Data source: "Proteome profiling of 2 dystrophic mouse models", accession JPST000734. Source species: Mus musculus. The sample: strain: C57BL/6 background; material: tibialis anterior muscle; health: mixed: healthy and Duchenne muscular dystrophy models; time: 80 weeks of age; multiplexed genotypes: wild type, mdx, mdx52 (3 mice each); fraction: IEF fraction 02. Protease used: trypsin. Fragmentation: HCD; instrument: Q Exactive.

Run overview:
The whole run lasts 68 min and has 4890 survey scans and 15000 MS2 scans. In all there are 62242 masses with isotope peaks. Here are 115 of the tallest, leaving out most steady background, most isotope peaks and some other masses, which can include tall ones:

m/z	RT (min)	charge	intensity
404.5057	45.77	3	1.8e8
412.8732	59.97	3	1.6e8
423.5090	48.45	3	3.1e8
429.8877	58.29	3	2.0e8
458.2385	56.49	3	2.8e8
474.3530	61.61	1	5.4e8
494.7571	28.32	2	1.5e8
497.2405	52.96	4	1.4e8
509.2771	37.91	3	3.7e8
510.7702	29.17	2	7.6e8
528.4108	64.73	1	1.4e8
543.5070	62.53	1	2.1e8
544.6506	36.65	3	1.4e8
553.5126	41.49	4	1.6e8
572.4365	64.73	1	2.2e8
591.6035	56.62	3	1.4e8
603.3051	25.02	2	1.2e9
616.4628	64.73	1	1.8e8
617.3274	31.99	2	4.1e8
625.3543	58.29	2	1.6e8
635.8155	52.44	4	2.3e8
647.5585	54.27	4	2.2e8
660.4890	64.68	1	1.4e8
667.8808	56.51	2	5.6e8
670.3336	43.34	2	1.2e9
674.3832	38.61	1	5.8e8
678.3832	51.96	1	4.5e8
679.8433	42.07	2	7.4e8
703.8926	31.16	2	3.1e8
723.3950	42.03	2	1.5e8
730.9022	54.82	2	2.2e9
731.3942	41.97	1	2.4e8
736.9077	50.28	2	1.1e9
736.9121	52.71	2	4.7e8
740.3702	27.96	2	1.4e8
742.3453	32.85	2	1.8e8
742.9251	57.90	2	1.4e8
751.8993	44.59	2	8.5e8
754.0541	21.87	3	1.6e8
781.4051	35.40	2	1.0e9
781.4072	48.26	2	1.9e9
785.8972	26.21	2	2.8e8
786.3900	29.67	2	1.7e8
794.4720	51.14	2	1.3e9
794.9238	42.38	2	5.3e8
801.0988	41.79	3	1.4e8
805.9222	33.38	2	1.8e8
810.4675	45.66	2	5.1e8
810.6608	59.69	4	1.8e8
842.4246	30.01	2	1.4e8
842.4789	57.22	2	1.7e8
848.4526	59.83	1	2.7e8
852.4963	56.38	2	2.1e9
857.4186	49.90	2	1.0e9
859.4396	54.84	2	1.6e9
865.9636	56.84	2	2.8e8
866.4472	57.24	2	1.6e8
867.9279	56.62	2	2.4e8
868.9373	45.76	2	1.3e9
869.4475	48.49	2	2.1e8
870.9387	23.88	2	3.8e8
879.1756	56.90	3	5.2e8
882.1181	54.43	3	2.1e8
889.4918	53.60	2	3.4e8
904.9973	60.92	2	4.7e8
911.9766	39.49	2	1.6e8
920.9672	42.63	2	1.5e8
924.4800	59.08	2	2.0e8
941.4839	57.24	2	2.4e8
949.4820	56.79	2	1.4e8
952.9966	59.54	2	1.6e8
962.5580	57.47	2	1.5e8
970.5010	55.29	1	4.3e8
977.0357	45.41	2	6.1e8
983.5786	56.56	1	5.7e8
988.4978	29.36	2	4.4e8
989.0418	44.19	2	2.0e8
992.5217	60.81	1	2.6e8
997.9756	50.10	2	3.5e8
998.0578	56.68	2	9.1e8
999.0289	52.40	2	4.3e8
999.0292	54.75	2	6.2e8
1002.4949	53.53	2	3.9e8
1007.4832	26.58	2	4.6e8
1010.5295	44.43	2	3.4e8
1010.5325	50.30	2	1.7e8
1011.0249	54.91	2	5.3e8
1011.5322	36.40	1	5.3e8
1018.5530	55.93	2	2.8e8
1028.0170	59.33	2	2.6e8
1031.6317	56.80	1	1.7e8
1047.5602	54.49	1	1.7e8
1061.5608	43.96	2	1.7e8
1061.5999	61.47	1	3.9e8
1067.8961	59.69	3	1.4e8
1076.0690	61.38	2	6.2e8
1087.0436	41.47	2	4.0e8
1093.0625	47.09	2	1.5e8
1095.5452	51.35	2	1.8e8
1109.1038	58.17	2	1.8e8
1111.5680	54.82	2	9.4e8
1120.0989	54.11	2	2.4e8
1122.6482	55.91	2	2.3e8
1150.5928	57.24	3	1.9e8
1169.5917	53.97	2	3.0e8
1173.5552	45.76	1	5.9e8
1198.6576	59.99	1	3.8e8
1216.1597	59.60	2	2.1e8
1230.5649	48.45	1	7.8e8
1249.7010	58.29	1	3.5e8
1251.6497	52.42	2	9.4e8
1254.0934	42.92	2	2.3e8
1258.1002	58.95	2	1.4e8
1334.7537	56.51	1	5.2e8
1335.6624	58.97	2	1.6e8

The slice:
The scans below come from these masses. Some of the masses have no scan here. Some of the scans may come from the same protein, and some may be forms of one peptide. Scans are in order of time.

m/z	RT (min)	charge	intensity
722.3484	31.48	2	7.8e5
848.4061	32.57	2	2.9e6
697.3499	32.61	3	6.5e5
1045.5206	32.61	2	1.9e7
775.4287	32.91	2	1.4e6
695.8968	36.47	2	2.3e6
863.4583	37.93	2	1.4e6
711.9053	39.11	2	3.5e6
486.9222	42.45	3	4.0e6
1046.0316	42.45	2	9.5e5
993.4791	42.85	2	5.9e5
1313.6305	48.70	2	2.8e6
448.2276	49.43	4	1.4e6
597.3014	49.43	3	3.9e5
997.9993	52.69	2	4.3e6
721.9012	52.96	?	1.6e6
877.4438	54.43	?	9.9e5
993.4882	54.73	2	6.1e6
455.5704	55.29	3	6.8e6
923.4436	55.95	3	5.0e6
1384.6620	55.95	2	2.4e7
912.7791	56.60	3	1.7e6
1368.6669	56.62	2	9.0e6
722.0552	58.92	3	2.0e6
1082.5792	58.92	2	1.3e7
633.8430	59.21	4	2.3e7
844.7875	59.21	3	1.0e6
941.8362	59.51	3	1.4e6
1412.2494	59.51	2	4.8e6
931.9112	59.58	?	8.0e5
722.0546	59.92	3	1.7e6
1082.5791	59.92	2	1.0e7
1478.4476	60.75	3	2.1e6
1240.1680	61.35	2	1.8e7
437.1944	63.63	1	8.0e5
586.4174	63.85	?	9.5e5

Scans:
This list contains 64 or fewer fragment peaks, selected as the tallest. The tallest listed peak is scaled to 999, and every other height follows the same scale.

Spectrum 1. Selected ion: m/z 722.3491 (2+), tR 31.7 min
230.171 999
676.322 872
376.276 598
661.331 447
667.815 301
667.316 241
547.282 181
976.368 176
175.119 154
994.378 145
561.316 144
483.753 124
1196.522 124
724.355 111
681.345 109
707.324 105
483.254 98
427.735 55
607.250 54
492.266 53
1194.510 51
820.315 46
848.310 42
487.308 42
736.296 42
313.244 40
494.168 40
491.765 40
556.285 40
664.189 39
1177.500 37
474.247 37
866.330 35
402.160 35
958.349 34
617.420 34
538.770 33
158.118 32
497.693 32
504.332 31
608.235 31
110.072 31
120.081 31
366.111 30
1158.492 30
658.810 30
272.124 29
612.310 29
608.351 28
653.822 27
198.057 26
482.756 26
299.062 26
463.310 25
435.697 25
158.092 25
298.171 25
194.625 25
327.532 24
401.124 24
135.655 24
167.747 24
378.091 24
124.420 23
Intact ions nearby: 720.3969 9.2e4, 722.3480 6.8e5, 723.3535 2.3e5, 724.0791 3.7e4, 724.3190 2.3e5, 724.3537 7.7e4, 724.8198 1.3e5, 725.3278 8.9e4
Fragment annotation: nothing assigned
Peptide call: not identified

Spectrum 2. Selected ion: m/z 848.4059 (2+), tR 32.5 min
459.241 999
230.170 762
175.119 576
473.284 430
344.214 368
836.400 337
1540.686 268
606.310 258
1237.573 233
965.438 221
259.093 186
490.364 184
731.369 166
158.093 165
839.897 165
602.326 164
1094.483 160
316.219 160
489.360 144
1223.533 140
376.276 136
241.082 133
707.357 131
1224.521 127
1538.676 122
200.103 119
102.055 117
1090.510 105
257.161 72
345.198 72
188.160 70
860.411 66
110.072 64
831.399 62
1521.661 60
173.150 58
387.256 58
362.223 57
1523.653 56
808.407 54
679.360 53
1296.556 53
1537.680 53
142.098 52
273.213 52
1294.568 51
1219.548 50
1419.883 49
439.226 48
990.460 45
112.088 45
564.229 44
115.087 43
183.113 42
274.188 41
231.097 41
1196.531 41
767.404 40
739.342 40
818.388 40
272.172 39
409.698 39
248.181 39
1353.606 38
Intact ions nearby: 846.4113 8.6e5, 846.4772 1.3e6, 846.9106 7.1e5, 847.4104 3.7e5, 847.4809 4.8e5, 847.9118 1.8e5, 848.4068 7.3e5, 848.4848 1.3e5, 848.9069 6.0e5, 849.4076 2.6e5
Fragment annotation: 102.055 is immonium E, 112.088 is immonium R-NH3, 158.093 is y1-NH3, 175.119 is y1, 200.103 is internal AQ, 230.170 is intact tag, 231.097 is internal TE, 241.082 is internal EE-H2O, 257.161 is y2-NH3, 259.093 is internal EE, 274.188 is y2, 316.219 is a1, 344.214 is b1, 459.241 is b2, 473.284 is y4, 602.326 is y5, 606.310 is b3, 679.360 is a4, 707.357 is b4, 731.369 is y6, 808.407 is a5, 818.388 is b5-H2O, 836.400 is b5, 839.897 is prec-NH3++, 860.411 is y7, 965.438 is b6, 1090.510 is y9, 1094.483 is b7, 1223.533 is b8, 1237.573 is y10, 1294.568 is b9
Peptide call: (+229.16)-NDFTEEEEAQVR - confident

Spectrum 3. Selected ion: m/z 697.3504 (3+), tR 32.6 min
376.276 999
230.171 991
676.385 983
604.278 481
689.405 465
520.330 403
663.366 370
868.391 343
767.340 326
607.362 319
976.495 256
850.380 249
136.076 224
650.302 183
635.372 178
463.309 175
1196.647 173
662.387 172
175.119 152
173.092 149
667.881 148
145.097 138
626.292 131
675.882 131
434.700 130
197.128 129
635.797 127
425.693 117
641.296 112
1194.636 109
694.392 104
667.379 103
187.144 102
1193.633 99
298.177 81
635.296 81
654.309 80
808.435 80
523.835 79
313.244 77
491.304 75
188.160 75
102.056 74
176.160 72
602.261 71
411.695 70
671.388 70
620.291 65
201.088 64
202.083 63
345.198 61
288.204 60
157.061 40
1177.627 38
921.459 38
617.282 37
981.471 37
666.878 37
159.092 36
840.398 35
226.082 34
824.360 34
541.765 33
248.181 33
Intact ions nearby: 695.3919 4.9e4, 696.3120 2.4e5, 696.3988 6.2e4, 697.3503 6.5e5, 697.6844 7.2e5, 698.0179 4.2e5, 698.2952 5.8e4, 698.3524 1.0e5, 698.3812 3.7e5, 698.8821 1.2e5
Fragment annotation: 102.056 is immonium E, 136.076 is immonium Y, 145.097 is internal TA-CO, 173.092 is internal TA, 201.088 is internal AE, 202.083 is internal NS, 230.171 is intact tag, 345.198 is b1, 376.276 is y1, 463.309 is y2, 520.330 is y3, 604.278 is b4, 607.362 is y4, 676.385 is y5-H2O, 694.392 is y5, 767.340 is b5, 808.435 is y6, 840.398 is a6, 850.380 is b6-H2O, 868.391 is b6, 981.471 is b7
Peptide call: (+229.16)-DSGDYTITAENSSGSK(+229.16) - confident

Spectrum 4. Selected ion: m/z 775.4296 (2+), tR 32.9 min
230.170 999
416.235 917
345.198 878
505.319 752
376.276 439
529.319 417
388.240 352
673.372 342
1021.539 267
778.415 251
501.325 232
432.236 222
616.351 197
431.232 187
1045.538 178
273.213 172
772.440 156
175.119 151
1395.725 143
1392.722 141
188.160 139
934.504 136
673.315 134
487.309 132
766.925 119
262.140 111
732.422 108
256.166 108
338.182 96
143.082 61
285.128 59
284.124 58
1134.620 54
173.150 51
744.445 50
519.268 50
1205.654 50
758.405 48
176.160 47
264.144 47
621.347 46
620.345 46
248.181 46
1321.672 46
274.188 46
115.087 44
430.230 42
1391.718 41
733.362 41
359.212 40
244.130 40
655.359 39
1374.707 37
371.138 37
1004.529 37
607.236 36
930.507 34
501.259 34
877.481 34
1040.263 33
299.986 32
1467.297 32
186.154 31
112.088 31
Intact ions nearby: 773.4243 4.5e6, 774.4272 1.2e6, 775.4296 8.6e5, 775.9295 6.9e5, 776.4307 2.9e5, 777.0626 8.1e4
Fragment annotation: 230.170 is intact tag, 244.130 is internal SGV, 345.198 is b1, 376.276 is y1, 388.240 is a2, 416.235 is b2, 487.309 is y2-H2O, 501.325 is a3, 505.319 is y2, 529.319 is b3, 616.351 is b4, 620.345 is y3, 655.359 is b5-H2O, 673.372 is b5, 744.445 is a6, 772.440 is b6, 778.415 is y5, 877.481 is y6, 930.507 is b8, 934.504 is y7, 1021.539 is y8, 1045.538 is b9, 1134.620 is y9, 1205.654 is y10
Peptide call: (+229.16)-DAISGVGTDEK(+229.16) - confident

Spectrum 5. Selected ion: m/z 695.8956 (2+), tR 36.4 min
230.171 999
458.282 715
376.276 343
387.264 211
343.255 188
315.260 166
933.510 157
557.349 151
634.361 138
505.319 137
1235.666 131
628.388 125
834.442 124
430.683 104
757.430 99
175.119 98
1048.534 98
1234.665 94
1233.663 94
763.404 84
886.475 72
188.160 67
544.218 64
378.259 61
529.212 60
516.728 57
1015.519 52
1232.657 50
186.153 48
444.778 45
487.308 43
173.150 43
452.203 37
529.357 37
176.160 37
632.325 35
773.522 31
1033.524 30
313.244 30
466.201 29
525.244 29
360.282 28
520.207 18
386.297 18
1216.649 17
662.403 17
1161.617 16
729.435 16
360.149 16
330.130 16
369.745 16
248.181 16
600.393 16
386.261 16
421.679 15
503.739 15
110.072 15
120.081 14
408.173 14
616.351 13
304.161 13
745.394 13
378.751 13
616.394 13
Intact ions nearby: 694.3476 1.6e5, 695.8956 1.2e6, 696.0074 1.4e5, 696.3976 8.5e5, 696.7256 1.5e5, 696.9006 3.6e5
Fragment annotation: 230.171 is intact tag, 315.260 is a1, 330.130 is internal AEE, 343.255 is b1, 376.276 is y1, 458.282 is b2, 487.308 is y2-H2O, 505.319 is y2, 529.357 is a3, 557.349 is b3, 600.393 is a4, 616.351 is y3-H2O, 628.388 is b4, 634.361 is y3, 729.435 is a5, 745.394 is y4-H2O, 757.430 is b5, 763.404 is y4, 834.442 is y5, 886.475 is b6, 933.510 is y6, 1015.519 is b7, 1048.534 is y7
Peptide call: (+229.16)-IDVAEEEK(+229.16) - confident

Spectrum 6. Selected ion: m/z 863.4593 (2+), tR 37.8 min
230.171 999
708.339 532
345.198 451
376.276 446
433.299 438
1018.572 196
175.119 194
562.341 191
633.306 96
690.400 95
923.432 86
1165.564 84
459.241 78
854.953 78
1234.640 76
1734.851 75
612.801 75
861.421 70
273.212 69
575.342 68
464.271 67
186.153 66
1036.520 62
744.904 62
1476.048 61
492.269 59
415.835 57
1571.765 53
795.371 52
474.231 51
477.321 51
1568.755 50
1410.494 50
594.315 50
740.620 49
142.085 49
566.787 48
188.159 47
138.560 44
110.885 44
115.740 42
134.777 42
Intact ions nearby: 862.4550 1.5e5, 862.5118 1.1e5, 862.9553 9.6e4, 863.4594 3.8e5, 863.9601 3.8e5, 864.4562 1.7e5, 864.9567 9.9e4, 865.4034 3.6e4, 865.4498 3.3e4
Fragment annotation: 230.171 is intact tag, 345.198 is b1, 376.276 is y1, 433.299 is y2, 464.271 is a2, 492.269 is b2, 562.341 is y3, 690.400 is y4, 708.339 is b4, 795.371 is b5, 854.953 is prec-NH3++, 923.432 is b6, 1018.572 is y7, 1036.520 is b7, 1234.640 is y9
Peptide call: (+229.16)-DFTDSQLQEGK(+229.16) - confident

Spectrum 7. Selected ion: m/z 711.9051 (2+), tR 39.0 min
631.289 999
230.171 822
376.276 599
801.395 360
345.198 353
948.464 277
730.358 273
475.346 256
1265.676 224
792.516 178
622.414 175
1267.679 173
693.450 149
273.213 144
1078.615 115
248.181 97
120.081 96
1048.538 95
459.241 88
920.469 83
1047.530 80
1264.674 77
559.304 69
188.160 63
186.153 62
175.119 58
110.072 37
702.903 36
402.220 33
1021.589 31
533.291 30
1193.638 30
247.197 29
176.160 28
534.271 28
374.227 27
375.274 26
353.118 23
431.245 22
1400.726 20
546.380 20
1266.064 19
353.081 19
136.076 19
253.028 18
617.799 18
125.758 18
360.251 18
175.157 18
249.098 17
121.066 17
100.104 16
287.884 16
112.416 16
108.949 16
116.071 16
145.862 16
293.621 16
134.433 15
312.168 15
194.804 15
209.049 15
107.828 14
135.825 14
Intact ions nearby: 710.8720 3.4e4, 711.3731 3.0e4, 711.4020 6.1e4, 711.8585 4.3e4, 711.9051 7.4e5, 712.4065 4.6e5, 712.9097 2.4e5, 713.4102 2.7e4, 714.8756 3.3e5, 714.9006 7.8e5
Fragment annotation: 120.081 is immonium F, 230.171 is intact tag, 345.198 is b1, 374.227 is a2, 376.276 is y1, 402.220 is b2, 431.245 is a3, 459.241 is b3, 475.346 is y2, 622.414 is y3, 631.289 is b5, 693.450 is y4, 702.903 is prec-H2O++, 730.358 is b6, 792.516 is y5, 801.395 is b7, 920.469 is a8, 948.464 is b8, 1021.589 is y8, 1047.530 is b9, 1048.538 is b9 isotope, 1078.615 is y9
Peptide call: (+229.16)-DGGGDVAFVK(+229.16) - confident

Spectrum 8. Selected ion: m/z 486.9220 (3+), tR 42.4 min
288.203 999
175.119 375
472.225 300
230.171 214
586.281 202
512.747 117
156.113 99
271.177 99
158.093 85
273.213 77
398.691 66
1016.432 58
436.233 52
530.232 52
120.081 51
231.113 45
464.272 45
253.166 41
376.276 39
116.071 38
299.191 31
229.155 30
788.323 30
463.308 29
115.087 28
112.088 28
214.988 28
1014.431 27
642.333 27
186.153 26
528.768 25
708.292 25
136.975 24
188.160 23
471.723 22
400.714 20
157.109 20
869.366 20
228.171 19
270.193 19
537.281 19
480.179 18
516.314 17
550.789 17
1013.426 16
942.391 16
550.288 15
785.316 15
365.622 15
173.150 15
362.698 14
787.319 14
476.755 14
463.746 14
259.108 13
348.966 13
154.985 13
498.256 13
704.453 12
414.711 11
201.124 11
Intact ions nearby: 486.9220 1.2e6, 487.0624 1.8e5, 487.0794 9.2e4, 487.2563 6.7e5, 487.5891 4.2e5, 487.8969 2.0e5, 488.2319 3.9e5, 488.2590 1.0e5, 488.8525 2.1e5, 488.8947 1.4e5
Fragment annotation: nothing assigned
Peptide call: not identified

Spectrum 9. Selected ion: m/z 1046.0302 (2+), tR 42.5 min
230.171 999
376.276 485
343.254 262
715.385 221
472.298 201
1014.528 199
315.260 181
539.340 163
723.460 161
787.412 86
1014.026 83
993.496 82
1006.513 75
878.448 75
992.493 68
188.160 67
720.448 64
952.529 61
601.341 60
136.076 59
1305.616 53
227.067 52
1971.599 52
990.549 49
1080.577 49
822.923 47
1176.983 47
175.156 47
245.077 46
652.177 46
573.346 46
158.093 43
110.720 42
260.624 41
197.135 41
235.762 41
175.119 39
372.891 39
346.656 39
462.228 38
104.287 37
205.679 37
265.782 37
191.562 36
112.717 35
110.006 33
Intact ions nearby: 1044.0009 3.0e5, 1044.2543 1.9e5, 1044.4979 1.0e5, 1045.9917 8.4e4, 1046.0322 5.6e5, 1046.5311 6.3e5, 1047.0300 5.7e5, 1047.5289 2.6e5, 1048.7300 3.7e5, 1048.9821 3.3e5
Fragment annotation: 136.076 is immonium Y, 230.171 is intact tag, 315.260 is a1, 343.254 is b1, 376.276 is y1, 472.298 is b2, 539.340 is y2, 573.346 is a3, 601.341 is b3, 715.385 is b4, 723.460 is y4, 878.448 is b5, 952.529 is y6, 992.493 is b6, 993.496 is b6 isotope, 1014.026 is prec-CH4SO++, 1014.528 is prec-CH4SO++ isotope
Peptide call: (+229.16)-LEENYNM(+15.99)NDALYK(+229.16) - confident

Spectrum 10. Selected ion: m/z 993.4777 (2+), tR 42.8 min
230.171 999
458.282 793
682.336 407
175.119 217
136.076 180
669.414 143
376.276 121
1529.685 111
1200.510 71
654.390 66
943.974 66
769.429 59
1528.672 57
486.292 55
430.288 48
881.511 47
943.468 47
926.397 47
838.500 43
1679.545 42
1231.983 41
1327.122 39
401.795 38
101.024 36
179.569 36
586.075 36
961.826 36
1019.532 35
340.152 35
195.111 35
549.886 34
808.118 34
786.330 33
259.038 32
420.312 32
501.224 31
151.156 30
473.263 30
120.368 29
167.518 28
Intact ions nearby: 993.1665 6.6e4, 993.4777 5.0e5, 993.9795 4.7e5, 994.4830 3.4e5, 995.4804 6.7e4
Fragment annotation: 136.076 is immonium Y, 175.119 is y1, 230.171 is intact tag, 430.288 is a1, 458.282 is b1, 682.336 is y5, 769.429 is b4, 926.397 is y7, 1528.672 is y12
Peptide call: (+229.16)-K(+100.02)PVDQYEDC(+57.02)YLAR - fairly confident

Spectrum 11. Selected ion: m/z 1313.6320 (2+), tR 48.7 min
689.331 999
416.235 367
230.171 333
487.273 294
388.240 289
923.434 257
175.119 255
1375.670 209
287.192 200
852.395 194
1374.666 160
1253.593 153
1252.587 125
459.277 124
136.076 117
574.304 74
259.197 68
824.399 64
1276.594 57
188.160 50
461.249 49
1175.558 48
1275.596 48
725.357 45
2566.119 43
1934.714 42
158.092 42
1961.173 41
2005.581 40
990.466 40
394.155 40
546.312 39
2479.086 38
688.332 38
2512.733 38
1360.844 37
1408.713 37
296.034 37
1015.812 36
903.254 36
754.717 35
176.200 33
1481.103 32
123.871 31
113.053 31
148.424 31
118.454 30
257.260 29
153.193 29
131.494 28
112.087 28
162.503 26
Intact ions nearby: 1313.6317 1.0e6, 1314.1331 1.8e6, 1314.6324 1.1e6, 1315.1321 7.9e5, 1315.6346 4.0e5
Fragment annotation: 112.087 is immonium R-NH3, 136.076 is immonium Y, 158.092 is y1-NH3, 175.119 is y1, 230.171 is intact tag, 259.197 is a1, 287.192 is b1, 388.240 is a2, 416.235 is b2, 459.277 is a3, 461.249 is y4, 487.273 is b3, 546.312 is a4, 574.304 is b4, 689.331 is b5, 725.357 is y6, 824.399 is a6, 852.395 is b6, 923.434 is b7, 1252.587 is b10, 1253.593 is b10 isotope, 1275.596 is y12, 1276.594 is y12 isotope, 1374.666 is y13, 1375.670 is y13 isotope
Peptide call: (+229.16)-GEASDYATLDVTGGAYTTYASQR - confident

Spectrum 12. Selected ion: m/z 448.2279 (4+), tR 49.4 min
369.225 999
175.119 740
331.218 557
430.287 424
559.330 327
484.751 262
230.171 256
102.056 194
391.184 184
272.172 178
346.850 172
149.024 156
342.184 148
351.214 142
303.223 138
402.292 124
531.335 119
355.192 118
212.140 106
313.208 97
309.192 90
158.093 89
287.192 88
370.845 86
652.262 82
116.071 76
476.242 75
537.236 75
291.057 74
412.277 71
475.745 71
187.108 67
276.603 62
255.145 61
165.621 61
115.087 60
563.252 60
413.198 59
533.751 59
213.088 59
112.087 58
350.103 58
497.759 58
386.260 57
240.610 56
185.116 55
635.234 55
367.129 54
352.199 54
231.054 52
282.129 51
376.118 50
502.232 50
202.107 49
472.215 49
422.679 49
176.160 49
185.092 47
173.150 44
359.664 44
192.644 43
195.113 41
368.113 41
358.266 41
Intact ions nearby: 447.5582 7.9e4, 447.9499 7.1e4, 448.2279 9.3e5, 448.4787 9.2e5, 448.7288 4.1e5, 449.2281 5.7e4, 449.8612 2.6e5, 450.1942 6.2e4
Fragment annotation: 102.056 is immonium E, 112.087 is immonium R-NH3, 158.093 is y1-NH3, 175.119 is y1, 185.092 is internal PD-CO, 185.116 is y3++, 195.113 is internal PP, 213.088 is internal PD, 230.171 is intact tag, 255.145 is y2-NH3, 272.172 is y2, 303.223 is a1, 331.218 is b1, 350.103 is internal D(+37.95)VP, 351.214 is y3-H2O, 352.199 is y3-NH3, 369.225 is y3, 402.292 is a2, 412.277 is b2-H2O, 430.287 is b2, 502.232 is y9++, 531.335 is a3, 559.330 is b3
Peptide call: (+229.16)-TVELDVADVPDPPR with a calcium ion in place of two protons (+37.947 Da); the site is not settled - fairly confident

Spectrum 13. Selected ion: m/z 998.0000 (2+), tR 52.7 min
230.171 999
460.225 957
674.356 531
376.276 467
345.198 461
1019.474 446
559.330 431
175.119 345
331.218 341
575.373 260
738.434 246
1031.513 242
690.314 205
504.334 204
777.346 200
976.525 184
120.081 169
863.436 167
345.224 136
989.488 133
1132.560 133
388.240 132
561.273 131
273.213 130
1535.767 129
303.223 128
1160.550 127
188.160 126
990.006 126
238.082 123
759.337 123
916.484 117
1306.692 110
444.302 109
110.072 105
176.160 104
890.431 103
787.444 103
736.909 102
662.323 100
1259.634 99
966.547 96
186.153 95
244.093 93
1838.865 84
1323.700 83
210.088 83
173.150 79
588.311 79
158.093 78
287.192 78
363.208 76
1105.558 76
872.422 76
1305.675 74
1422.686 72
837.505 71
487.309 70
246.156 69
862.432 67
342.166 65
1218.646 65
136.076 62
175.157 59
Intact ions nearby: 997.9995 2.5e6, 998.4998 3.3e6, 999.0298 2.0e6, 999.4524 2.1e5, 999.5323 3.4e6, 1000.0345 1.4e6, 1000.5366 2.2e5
Fragment annotation: 120.081 is immonium F, 158.093 is y1-NH3, 175.119 is y1, 230.171 is intact tag, 244.093 is internal NE, 246.156 is y2, 345.198 is b1, 345.224 is y3, 460.225 is b2, 561.273 is b3, 588.311 is y5, 662.323 is a4, 690.314 is b4, 759.337 is b5-H2O, 777.346 is b5, 862.432 is a6, 863.436 is y7, 872.422 is b6-H2O, 890.431 is b6, 976.525 is y8, 989.488 is prec-NH3++, 1019.474 is b7, 1105.558 is y9, 1132.560 is b8, 1218.646 is y10, 1305.675 is y11, 1535.767 is y13
Peptide call: (+229.16)-DDTESLEIFQNEVAR - confident

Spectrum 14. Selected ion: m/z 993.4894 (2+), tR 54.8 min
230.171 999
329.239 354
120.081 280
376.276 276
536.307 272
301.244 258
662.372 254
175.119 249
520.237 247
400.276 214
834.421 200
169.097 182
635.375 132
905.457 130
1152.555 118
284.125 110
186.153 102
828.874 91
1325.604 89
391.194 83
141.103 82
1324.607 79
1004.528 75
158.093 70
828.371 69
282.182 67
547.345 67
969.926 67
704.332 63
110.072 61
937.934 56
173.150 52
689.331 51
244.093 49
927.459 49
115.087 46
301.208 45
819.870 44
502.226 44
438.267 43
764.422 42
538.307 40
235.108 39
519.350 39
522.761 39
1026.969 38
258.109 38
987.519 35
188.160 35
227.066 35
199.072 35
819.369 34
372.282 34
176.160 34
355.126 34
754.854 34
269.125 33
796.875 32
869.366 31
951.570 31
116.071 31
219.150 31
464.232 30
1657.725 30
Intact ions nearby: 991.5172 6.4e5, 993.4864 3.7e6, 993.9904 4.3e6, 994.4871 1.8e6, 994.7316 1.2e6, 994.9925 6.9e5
Fragment annotation: 120.081 is immonium F, 158.093 is y1-NH3, 175.119 is y1, 230.171 is intact tag, 235.108 is internal FS, 244.093 is internal GDA, 301.244 is a1, 329.239 is b1, 372.282 is a2, 391.194 is y3, 400.276 is b2, 502.226 is y4-H2O, 519.350 is a3, 520.237 is y4, 547.345 is b3, 662.372 is b4, 834.421 is b6, 869.366 is y7, 905.457 is b7, 1004.528 is b8, 1152.555 is y10, 1324.607 is y12, 1325.604 is y12 isotope, 1657.725 is y15
Peptide call: (+229.16)-VAFDGDAVLFSDESER - confident

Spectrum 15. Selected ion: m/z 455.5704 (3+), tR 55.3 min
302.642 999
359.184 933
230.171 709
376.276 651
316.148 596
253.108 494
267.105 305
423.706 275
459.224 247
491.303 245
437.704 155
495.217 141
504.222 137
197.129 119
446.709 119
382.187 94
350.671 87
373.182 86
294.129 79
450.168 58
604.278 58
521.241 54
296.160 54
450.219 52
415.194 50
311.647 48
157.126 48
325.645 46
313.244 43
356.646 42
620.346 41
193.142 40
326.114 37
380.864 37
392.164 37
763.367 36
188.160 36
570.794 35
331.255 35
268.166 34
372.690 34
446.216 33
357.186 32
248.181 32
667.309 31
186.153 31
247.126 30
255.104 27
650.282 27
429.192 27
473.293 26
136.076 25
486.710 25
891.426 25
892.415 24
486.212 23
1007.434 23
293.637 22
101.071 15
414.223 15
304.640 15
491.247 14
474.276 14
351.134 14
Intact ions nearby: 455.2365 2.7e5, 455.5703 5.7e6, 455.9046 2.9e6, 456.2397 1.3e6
Fragment annotation: 101.071 is immonium Q, 230.171 is intact tag, 376.276 is y1, 473.293 is y2-H2O, 474.276 is y2-NH3, 491.303 is y2, 620.346 is y3
Peptide call: (+229.16)-EEQEEDK(+229.16) - tentative

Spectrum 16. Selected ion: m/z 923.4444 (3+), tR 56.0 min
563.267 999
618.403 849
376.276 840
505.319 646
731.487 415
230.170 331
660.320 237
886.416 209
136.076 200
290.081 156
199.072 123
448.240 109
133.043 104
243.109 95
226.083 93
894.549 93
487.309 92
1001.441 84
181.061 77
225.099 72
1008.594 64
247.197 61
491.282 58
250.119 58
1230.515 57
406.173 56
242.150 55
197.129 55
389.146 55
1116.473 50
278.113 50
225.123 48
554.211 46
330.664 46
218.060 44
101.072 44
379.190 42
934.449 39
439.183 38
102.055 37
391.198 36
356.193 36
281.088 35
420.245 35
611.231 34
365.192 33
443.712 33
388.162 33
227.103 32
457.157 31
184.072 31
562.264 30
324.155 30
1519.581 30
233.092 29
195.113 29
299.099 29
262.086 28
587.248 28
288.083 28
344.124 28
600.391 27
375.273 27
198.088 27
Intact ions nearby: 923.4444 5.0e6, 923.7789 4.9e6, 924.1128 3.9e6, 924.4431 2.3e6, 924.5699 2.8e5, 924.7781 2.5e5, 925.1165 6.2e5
Fragment annotation: 101.072 is immonium Q, 102.055 is immonium E, 133.043 is immonium C(cam), 136.076 is immonium Y, 195.113 is internal PP, 218.060 is internal GC(+57.02), 227.103 is internal PE, 230.170 is intact tag, 242.150 is internal IQ, 243.109 is internal QN, 250.119 is internal NY-CO, 262.086 is internal C(+57.02)E-CO, 278.113 is internal NY, 288.083 is internal DDG, 290.081 is internal C(+57.02)E, 324.155 is internal PPE, 356.193 is internal IQN, 376.276 is y1, 391.198 is internal NYI, 406.173 is internal QNY, 420.245 is a1, 439.183 is internal DPPE, 448.240 is b1, 457.157 is internal PEDD, 487.309 is y2-H2O, 505.319 is y2, 554.211 is internal PPEDD, 563.267 is b2, 600.391 is y3-H2O, 611.231 is internal PPEDDG, 618.403 is y3, 660.320 is b3, 731.487 is y4, 886.416 is b5, 894.549 is y5, 1001.441 is b6, 1008.594 is y6, 1116.473 is b7, 1230.515 is b9, 1519.581 is b11
Peptide call: (+229.16)-W(+31.99)DPPEDDGGC(+57.02)EIQNYILEK(+229.16) - fairly confident

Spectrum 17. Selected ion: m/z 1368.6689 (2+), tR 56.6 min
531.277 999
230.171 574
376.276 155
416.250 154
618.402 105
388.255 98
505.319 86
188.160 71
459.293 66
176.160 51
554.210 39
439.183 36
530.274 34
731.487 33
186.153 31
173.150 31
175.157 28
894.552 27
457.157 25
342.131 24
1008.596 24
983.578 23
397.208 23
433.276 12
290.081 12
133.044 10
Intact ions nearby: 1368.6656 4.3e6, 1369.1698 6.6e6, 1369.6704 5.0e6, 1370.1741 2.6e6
Compared with scan 16, this peptide measures about 31.99 Da lighter. Shared peaks include scan 16's y1, y2, y3, y4, y5 and y6. Shifted by that mass: scan 16's b1 to 416.250, b2 to 531.277.
Fragment annotation: 133.044 is immonium C(cam), 230.171 is intact tag, 290.081 is internal C(+57.02)E, 342.131 is internal PED, 376.276 is y1, 388.255 is a1, 416.250 is b1, 439.183 is internal DPPE, 457.157 is internal PEDD, 505.319 is y2, 531.277 is b2, 554.210 is internal PPEDD, 618.402 is y3, 731.487 is y4, 894.552 is y5, 1008.596 is y6
Peptide call: (+229.16)-WDPPEDDGGC(+57.02)EIQNYILEK(+229.16) - fairly confident

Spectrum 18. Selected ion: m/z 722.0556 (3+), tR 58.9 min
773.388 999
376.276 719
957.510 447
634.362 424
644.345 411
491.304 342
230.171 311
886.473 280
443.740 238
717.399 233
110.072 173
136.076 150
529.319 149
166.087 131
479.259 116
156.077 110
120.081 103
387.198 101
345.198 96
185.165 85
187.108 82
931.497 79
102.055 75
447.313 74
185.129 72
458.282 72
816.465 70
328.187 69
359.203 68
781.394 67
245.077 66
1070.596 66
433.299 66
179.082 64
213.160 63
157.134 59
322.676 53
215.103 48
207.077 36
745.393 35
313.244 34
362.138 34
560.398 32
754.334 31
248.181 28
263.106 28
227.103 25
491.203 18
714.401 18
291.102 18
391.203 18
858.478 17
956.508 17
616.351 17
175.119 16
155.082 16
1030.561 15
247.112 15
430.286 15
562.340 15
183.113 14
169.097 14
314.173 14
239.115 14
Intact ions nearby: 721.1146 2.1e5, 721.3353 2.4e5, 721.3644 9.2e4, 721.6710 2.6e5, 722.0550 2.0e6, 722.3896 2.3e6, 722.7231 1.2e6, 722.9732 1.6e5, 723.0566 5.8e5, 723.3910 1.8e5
Fragment annotation: 102.055 is immonium E, 157.134 is internal LA-CO, 185.129 is internal LA, 185.165 is internal LV-CO, 187.108 is internal VD-CO, 213.160 is internal LV, 215.103 is internal VD, 230.171 is intact tag, 245.077 is internal DE, 247.112 is internal VM(+15.99), 263.106 is internal M(+15.99)E(+14.02)-CO, 291.102 is internal M(+15.99)E(+14.02), 314.173 is internal ELA, 328.187 is internal LVD, 345.198 is b1, 359.203 is y4-CH4SO++, 362.138 is internal DVM(+15.99), 376.276 is y1, 391.203 is y4++, 430.286 is a2, 458.282 is b2, 491.304 is y2, 529.319 is b3, 616.351 is y3-H2O, 634.362 is y3, 644.345 is b4, 717.399 is y4-CH4SO, 745.393 is a5, 773.388 is b5, 781.394 is y4, 816.465 is y5-CH4SO, 858.478 is a6, 886.473 is b6, 931.497 is y6-CH4SO, 957.510 is b7, 1030.561 is y7-CH4SO, 1070.596 is b8
Peptide call: (+229.16)-DLADELALVDVM(+15.99)E(+14.02)DK(+229.16) - fairly confident

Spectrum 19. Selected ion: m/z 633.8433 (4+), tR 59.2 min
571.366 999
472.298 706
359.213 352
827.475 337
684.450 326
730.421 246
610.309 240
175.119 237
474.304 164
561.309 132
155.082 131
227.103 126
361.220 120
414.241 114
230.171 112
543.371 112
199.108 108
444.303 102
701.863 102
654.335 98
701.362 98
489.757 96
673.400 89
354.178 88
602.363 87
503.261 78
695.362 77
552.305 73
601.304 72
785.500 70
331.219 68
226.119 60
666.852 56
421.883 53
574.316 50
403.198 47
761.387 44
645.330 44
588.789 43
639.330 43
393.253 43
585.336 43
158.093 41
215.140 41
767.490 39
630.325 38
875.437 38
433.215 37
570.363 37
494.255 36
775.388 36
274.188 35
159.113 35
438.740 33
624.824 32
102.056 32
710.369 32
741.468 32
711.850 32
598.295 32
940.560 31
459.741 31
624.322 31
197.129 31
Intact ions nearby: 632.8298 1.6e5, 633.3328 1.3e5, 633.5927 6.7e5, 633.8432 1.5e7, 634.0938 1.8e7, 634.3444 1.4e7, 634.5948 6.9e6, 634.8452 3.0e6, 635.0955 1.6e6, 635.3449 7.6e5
Fragment annotation: 102.056 is immonium E, 155.082 is internal PG, 158.093 is y1-NH3, 175.119 is y1, 197.129 is internal IT-H2O, 199.108 is internal TP, 215.140 is internal IT, 226.119 is internal PGA, 227.103 is internal PE, 230.171 is intact tag, 274.188 is y2, 331.219 is a1, 354.178 is internal PGAQ, 359.213 is b1, 361.220 is y3, 414.241 is y8++, 444.303 is a2, 472.298 is b2, 474.304 is y4, 543.371 is a3, 571.366 is b3, 585.336 is y5-NH3, 588.789 is y11-H2O++, 602.363 is y5, 645.330 is y12-H2O++, 654.335 is y12++, 673.400 is y6, 684.450 is b4, 711.850 is y13++, 730.421 is y7, 761.387 is y14++, 767.490 is b5-H2O, 785.500 is b5, 827.475 is y8, 940.560 is y9
Peptide call: (+229.16)-ELVITPEVDLSEIPGAQISVR, carrying a calcium ion in place of two protons (+37.947 Da) at an undetermined site - fairly confident

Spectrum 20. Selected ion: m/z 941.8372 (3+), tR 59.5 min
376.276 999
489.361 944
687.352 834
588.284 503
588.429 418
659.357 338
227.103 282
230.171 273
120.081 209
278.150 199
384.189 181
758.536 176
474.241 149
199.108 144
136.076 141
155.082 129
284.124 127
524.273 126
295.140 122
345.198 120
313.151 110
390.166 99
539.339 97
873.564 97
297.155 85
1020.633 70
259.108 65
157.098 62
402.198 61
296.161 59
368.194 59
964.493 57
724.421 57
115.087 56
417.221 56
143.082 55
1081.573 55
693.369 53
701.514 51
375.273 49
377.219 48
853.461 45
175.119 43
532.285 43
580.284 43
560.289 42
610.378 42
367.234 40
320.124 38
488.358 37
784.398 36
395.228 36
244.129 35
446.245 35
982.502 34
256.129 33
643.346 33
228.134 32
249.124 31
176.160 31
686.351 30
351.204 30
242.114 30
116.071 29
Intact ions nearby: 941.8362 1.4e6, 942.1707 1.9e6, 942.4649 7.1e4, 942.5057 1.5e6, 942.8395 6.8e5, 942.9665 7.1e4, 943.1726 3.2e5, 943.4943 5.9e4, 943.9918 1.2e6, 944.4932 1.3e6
Fragment annotation: 120.081 is immonium F, 136.076 is immonium Y, 155.082 is internal GP, 199.108 is internal PT, 227.103 is internal PE, 230.171 is intact tag, 278.150 is internal PPT-H2O, 284.124 is internal GPE, 296.161 is internal PPT, 320.124 is internal FDG, 345.198 is b1, 376.276 is y1, 390.166 is internal PEY, 395.228 is internal VPPT, 446.245 is a2, 474.241 is b2, 489.361 is y2, 524.273 is internal PPTVE, 560.289 is a3, 588.284 is b3, 588.429 is y3, 659.357 is a4, 687.352 is b4, 701.514 is y4, 758.536 is y5, 784.398 is b5, 873.564 is y6, 964.493 is b7-H2O, 982.502 is b7, 1020.633 is y7, 1081.573 is b8
Peptide call: (+229.16)-DENVPPTVEFGPEYFDGLVIK(+229.16) - confident

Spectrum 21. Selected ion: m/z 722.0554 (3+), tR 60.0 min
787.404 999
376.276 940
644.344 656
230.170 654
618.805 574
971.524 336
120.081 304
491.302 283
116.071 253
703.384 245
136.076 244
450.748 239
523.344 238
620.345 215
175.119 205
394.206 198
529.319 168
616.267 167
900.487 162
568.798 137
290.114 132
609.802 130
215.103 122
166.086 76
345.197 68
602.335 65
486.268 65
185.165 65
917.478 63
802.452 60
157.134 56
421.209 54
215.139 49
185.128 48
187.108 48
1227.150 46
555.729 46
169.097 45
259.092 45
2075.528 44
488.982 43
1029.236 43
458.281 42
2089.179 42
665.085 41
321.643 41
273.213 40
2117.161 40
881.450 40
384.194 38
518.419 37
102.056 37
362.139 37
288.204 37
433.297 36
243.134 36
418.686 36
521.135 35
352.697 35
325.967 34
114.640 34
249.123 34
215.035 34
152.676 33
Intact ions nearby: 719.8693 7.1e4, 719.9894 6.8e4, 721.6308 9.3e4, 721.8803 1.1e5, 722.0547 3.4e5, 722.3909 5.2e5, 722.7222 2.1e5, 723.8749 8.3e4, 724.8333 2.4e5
Same precursor as scan 18. A modification may sit on another residue here, which would move the fragments between the two sites. The peaks in common include scan 18's b1, b2, b3, b4, y1 and y2.
Fragment annotation: 102.056 is immonium E, 157.134 is internal LA-CO, 185.128 is internal LA, 187.108 is internal VD-CO, 215.103 is internal VD, 230.170 is intact tag, 259.092 is internal DE(+14.02), 345.197 is b1, 362.139 is internal DVM(+15.99), 376.276 is y1, 384.194 is y4++, 458.281 is b2, 491.302 is y2, 529.319 is b3, 602.335 is y3-H2O, 620.345 is y3, 644.344 is b4, 703.384 is y4-CH4SO, 787.404 is b5, 802.452 is y5-CH4SO, 900.487 is b6, 917.478 is y6-CH4SO, 971.524 is b7
Peptide call: (+229.16)-DLADE(+14.02)LALVDVM(+15.99)EDK(+229.16) - fairly confident

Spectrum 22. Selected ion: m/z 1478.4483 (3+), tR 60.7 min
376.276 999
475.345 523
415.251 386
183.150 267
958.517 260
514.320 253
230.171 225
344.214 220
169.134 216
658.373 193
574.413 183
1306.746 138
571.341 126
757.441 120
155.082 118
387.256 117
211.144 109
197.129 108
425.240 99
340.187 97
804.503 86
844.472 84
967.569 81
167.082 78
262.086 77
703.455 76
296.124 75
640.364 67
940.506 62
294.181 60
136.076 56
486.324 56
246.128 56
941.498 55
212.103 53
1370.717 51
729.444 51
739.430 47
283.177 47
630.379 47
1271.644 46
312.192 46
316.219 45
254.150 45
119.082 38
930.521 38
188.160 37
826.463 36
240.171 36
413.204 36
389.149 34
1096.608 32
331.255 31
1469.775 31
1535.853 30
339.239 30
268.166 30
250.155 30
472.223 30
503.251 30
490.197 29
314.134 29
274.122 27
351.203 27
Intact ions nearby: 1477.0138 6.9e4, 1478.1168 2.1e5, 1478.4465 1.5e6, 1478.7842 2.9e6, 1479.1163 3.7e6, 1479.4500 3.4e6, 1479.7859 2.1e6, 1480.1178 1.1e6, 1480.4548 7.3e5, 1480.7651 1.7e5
Fragment annotation: 136.076 is immonium Y, 155.082 is internal GP, 169.134 is internal PV-CO, 183.150 is internal PI-CO, 197.129 is internal PV, 211.144 is internal PI, 212.103 is internal NP, 230.171 is intact tag, 246.128 is internal C(+57.02)I-CO, 254.150 is internal VGP, 262.086 is internal TC(+57.02), 268.166 is internal GPI, 274.122 is internal C(+57.02)I, 294.181 is internal PIT-H2O, 296.124 is internal PSE-H2O, 312.192 is internal PIT, 314.134 is internal PSE, 316.219 is a1, 340.187 is internal PLE, 344.214 is b1, 376.276 is y1, 387.256 is a2, 389.149 is internal C(+57.02)ID, 413.204 is internal PSEV, 415.251 is b2, 425.240 is internal PVID, 472.223 is internal PITC(+57.02), 475.345 is y2, 486.324 is a3, 490.197 is internal TC(+57.02)ID, 503.251 is internal PLEY, 514.320 is b3, 571.341 is b4, 574.413 is y3, 630.379 is a5, 640.364 is b5-H2O, 658.373 is b5, 703.455 is y4, 729.444 is a6, 739.430 is b6-H2O, 757.441 is b6, 804.503 is y5, 826.463 is b7-H2O, 844.472 is b7, 930.521 is a8, 940.506 is b8-H2O, 941.498 is b8-NH3, 958.517 is b8, 967.569 is y6, 1096.608 is y7, 1271.644 is b11, 1306.746 is y9, 1370.717 is b12, 1469.775 is b13
Peptide call: (+229.16)-NAVGSVSNPSEVVGPITC(+57.02)IDSYGGPVIDLPLEYTEVVK(+229.16) - confident

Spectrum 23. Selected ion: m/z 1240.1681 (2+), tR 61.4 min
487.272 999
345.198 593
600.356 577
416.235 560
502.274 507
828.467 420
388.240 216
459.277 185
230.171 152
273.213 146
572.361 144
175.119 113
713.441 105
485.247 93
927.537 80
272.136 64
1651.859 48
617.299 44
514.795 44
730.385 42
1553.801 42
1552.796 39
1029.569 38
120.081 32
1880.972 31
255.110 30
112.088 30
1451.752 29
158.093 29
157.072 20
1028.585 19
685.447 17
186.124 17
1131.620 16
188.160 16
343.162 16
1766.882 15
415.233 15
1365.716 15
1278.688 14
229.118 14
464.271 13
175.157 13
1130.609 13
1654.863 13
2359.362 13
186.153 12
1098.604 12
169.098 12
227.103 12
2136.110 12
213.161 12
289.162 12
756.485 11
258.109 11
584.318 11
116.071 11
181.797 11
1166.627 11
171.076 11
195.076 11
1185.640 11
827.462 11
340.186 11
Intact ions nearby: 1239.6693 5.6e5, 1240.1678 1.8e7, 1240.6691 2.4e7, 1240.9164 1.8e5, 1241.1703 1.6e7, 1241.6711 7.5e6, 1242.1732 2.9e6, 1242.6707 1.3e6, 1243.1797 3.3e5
Fragment annotation: 112.088 is immonium R-NH3, 120.081 is immonium F, 158.093 is y1-NH3, 175.119 is y1, 213.161 is internal LV, 229.118 is internal ID, 230.171 is intact tag, 272.136 is y2-NH3, 289.162 is y2, 343.162 is internal LDN, 345.198 is b1, 388.240 is a2, 416.235 is b2, 459.277 is a3, 485.247 is y4-NH3, 487.272 is b3, 502.274 is y4, 572.361 is a4, 600.356 is b4, 617.299 is y5, 685.447 is a5, 713.441 is b5, 730.385 is y6, 828.467 is b6, 927.537 is b7, 1028.585 is b8, 1029.569 is y9, 1130.609 is y10, 1131.620 is y10 isotope, 1451.752 is y13, 1552.796 is y14, 1553.801 is y14 isotope, 1651.859 is y15, 1766.882 is y16
Peptide call: (+229.16)-DAAIIDVTSSFTSLVLDNVNR - confident

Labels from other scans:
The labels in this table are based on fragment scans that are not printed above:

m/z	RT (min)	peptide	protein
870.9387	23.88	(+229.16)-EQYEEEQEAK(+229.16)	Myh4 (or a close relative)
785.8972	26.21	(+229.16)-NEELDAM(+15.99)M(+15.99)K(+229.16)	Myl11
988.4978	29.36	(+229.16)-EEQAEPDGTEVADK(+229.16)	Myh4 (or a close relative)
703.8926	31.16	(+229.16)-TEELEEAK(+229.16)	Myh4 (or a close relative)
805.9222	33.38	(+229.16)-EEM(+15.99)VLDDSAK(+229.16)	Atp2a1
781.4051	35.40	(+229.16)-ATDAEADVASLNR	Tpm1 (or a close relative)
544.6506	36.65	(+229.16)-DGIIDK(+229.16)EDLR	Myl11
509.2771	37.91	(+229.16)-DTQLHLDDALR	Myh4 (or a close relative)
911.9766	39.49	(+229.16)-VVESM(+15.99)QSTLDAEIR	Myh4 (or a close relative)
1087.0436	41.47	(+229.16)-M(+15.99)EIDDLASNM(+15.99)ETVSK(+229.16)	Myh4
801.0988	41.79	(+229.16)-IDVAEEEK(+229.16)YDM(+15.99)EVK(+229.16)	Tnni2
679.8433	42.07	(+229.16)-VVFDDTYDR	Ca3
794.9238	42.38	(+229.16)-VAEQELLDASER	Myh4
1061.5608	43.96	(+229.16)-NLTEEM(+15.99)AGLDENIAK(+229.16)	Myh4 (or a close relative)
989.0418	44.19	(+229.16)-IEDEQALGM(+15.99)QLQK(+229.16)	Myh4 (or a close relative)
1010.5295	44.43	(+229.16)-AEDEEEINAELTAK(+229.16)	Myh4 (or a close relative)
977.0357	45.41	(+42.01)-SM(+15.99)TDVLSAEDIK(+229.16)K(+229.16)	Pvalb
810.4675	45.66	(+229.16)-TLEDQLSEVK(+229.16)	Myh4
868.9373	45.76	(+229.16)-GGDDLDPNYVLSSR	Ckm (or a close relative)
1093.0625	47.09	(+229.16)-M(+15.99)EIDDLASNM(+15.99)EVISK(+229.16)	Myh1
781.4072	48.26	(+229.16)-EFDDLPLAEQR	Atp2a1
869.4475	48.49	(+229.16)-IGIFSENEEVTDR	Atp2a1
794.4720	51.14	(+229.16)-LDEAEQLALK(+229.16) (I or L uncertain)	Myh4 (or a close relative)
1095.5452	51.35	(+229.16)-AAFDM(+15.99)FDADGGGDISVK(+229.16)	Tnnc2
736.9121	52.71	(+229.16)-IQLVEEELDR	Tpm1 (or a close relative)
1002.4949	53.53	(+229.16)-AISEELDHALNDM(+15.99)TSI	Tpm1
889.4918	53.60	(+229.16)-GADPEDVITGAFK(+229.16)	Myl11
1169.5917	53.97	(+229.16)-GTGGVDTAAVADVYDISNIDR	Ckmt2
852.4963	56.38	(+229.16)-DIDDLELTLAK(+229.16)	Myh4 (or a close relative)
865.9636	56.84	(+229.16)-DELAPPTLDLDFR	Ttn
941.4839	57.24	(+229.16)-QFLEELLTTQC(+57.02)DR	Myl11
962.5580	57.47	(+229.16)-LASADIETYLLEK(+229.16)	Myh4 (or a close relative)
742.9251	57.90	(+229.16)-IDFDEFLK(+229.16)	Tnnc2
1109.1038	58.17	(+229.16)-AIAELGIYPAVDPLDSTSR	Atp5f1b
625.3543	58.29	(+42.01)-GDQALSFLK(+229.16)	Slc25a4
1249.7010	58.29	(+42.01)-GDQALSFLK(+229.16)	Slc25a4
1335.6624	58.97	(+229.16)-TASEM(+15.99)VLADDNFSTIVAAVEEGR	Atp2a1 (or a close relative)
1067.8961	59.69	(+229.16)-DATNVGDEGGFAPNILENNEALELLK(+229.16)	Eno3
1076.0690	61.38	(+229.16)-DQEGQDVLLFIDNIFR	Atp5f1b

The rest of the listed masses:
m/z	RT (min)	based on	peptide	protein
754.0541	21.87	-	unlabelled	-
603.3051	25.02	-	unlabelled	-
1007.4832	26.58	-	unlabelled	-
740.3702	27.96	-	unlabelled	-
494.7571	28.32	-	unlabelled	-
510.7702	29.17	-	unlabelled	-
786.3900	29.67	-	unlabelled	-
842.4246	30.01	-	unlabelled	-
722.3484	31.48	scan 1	unlabelled	-
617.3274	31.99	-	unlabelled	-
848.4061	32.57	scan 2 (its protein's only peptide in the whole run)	(+229.16)-NDFTEEEEAQVR	Skp1 (rests on one peptide)
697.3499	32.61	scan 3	(+229.16)-DSGDYTITAENSSGSK(+229.16)	Ttn
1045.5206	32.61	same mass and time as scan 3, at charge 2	(+229.16)-DSGDYTITAENSSGSK(+229.16)	Ttn
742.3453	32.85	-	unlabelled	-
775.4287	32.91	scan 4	(+229.16)-DAISGVGTDEK(+229.16)	Anxa6
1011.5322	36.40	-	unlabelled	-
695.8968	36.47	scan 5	(+229.16)-IDVAEEEK(+229.16)	Tnni2
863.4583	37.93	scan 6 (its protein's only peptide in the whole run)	(+229.16)-DFTDSQLQEGK(+229.16)	Tagln (rests on one peptide)
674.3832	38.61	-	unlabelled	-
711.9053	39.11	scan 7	(+229.16)-DGGGDVAFVK(+229.16)	Tf
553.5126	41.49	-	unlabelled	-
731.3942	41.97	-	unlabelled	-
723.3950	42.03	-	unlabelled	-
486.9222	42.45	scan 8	unlabelled	-
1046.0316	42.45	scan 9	(+229.16)-LEENYNM(+15.99)NDALYK(+229.16)	Serpinb6
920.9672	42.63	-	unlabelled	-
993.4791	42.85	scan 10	(+229.16)-K(+100.02)PVDQYEDC(+57.02)YLAR	Tf
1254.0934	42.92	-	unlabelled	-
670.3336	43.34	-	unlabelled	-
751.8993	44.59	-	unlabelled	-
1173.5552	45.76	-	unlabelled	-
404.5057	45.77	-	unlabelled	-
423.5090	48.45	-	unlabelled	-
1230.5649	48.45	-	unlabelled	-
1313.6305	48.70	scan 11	(+229.16)-GEASDYATLDVTGGAYTTYASQR	Ttn
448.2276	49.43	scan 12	(+229.16)-TVELDVADVPDPPR and a calcium ion in place of two protons (+37.947 Da), position not fixed by the fragments	Ttn
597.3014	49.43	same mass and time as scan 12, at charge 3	(+229.16)-TVELDVADVPDPPR, carrying a calcium ion in place of two protons (+37.947 Da) at an undetermined site	Ttn
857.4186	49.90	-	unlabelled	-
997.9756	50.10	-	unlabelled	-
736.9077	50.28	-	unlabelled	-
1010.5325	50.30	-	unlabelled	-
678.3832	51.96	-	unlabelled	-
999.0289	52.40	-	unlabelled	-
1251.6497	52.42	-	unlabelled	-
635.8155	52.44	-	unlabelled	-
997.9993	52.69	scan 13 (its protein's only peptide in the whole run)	(+229.16)-DDTESLEIFQNEVAR	Erp44 (rests on one peptide)
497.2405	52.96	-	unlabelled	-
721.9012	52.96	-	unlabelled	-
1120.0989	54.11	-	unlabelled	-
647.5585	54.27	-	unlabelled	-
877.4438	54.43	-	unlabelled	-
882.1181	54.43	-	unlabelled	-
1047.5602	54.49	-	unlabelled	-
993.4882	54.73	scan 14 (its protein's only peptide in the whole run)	(+229.16)-VAFDGDAVLFSDESER	Nt5c1a (rests on one peptide)
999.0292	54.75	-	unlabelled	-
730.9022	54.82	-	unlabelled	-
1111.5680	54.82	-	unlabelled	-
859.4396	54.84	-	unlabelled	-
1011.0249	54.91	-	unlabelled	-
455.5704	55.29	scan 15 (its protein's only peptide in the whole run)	(+229.16)-EEQEEDK(+229.16) (uncertain)	Fam186a, if the peptide is right (rests on one peptide)
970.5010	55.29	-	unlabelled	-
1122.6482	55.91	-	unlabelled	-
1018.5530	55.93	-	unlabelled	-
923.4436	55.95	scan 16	(+229.16)-W(+31.99)DPPEDDGGC(+57.02)EIQNYILEK(+229.16)	Ttn
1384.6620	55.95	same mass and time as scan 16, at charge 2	(+229.16)-W(+31.99)DPPEDDGGC(+57.02)EIQNYILEK(+229.16)	Ttn
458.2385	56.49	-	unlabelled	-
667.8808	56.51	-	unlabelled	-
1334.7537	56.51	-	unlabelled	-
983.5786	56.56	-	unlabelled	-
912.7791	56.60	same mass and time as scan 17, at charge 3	(+229.16)-WDPPEDDGGC(+57.02)EIQNYILEK(+229.16)	Ttn
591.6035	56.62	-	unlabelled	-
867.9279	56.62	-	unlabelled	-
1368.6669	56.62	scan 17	(+229.16)-WDPPEDDGGC(+57.02)EIQNYILEK(+229.16)	Ttn
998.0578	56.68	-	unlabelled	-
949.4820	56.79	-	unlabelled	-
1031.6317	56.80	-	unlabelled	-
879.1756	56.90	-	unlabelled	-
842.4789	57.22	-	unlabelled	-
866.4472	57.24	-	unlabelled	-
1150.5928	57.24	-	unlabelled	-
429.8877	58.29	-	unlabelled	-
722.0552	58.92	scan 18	(+229.16)-DLADELALVDVM(+15.99)E(+14.02)DK(+229.16)	Ldha
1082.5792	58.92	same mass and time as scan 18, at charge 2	(+229.16)-DLADELALVDVM(+15.99)E(+14.02)DK(+229.16)	Ldha
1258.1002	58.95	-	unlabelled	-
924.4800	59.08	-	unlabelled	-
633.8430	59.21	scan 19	(+229.16)-ELVITPEVDLSEIPGAQISVR plus a calcium ion in place of two protons (+37.947 Da), site not determined	Ttn
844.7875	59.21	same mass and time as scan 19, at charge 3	(+229.16)-ELVITPEVDLSEIPGAQISVR with a calcium ion in place of two protons (+37.947 Da); the site is not settled	Ttn
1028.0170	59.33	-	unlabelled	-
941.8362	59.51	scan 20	(+229.16)-DENVPPTVEFGPEYFDGLVIK(+229.16)	Ttn
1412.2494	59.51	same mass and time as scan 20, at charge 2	(+229.16)-DENVPPTVEFGPEYFDGLVIK(+229.16)	Ttn
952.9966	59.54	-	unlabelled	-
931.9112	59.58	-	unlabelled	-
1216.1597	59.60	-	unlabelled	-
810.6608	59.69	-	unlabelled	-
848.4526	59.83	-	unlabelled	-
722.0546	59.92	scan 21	(+229.16)-DLADE(+14.02)LALVDVM(+15.99)EDK(+229.16)	Ldha
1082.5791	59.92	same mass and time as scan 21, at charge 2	(+229.16)-DLADE(+14.02)LALVDVM(+15.99)EDK(+229.16)	Ldha
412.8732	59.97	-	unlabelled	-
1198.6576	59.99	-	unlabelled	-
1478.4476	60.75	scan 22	(+229.16)-NAVGSVSNPSEVVGPITC(+57.02)IDSYGGPVIDLPLEYTEVVK(+229.16)	Ttn
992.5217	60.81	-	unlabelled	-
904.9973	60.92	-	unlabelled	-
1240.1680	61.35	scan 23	(+229.16)-DAAIIDVTSSFTSLVLDNVNR	Ttn
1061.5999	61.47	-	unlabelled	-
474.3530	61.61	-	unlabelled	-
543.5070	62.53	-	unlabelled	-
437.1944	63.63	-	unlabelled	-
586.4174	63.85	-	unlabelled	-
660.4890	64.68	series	probably an ethoxylated polymer, one of a series with steps of C2H4O	-
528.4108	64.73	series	probably an ethoxylated polymer, one of a series with steps of C2H4O	-
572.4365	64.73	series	probably an ethoxylated polymer, one of a series with steps of C2H4O	-
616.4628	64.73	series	probably an ethoxylated polymer, one of a series with steps of C2H4O	-

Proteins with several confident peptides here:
- Scans 3, 11, 12, 16, 17, 19, 20, 22 and 23: 8 peptides of Titin (Ttn, A2ASS6). These scans cover residues 20106-20124, 21151-21166, 24774-24794, 28635-28672, 29345-29365, 29740-29760, 32902-32915 and 34242-34264 of its 35213 residues.
- Scans 7 and 10: 2 peptides of Serotransferrin (Tf, Q921I1). These scans cover residues 216-225 and 252-264 of its 697 residues.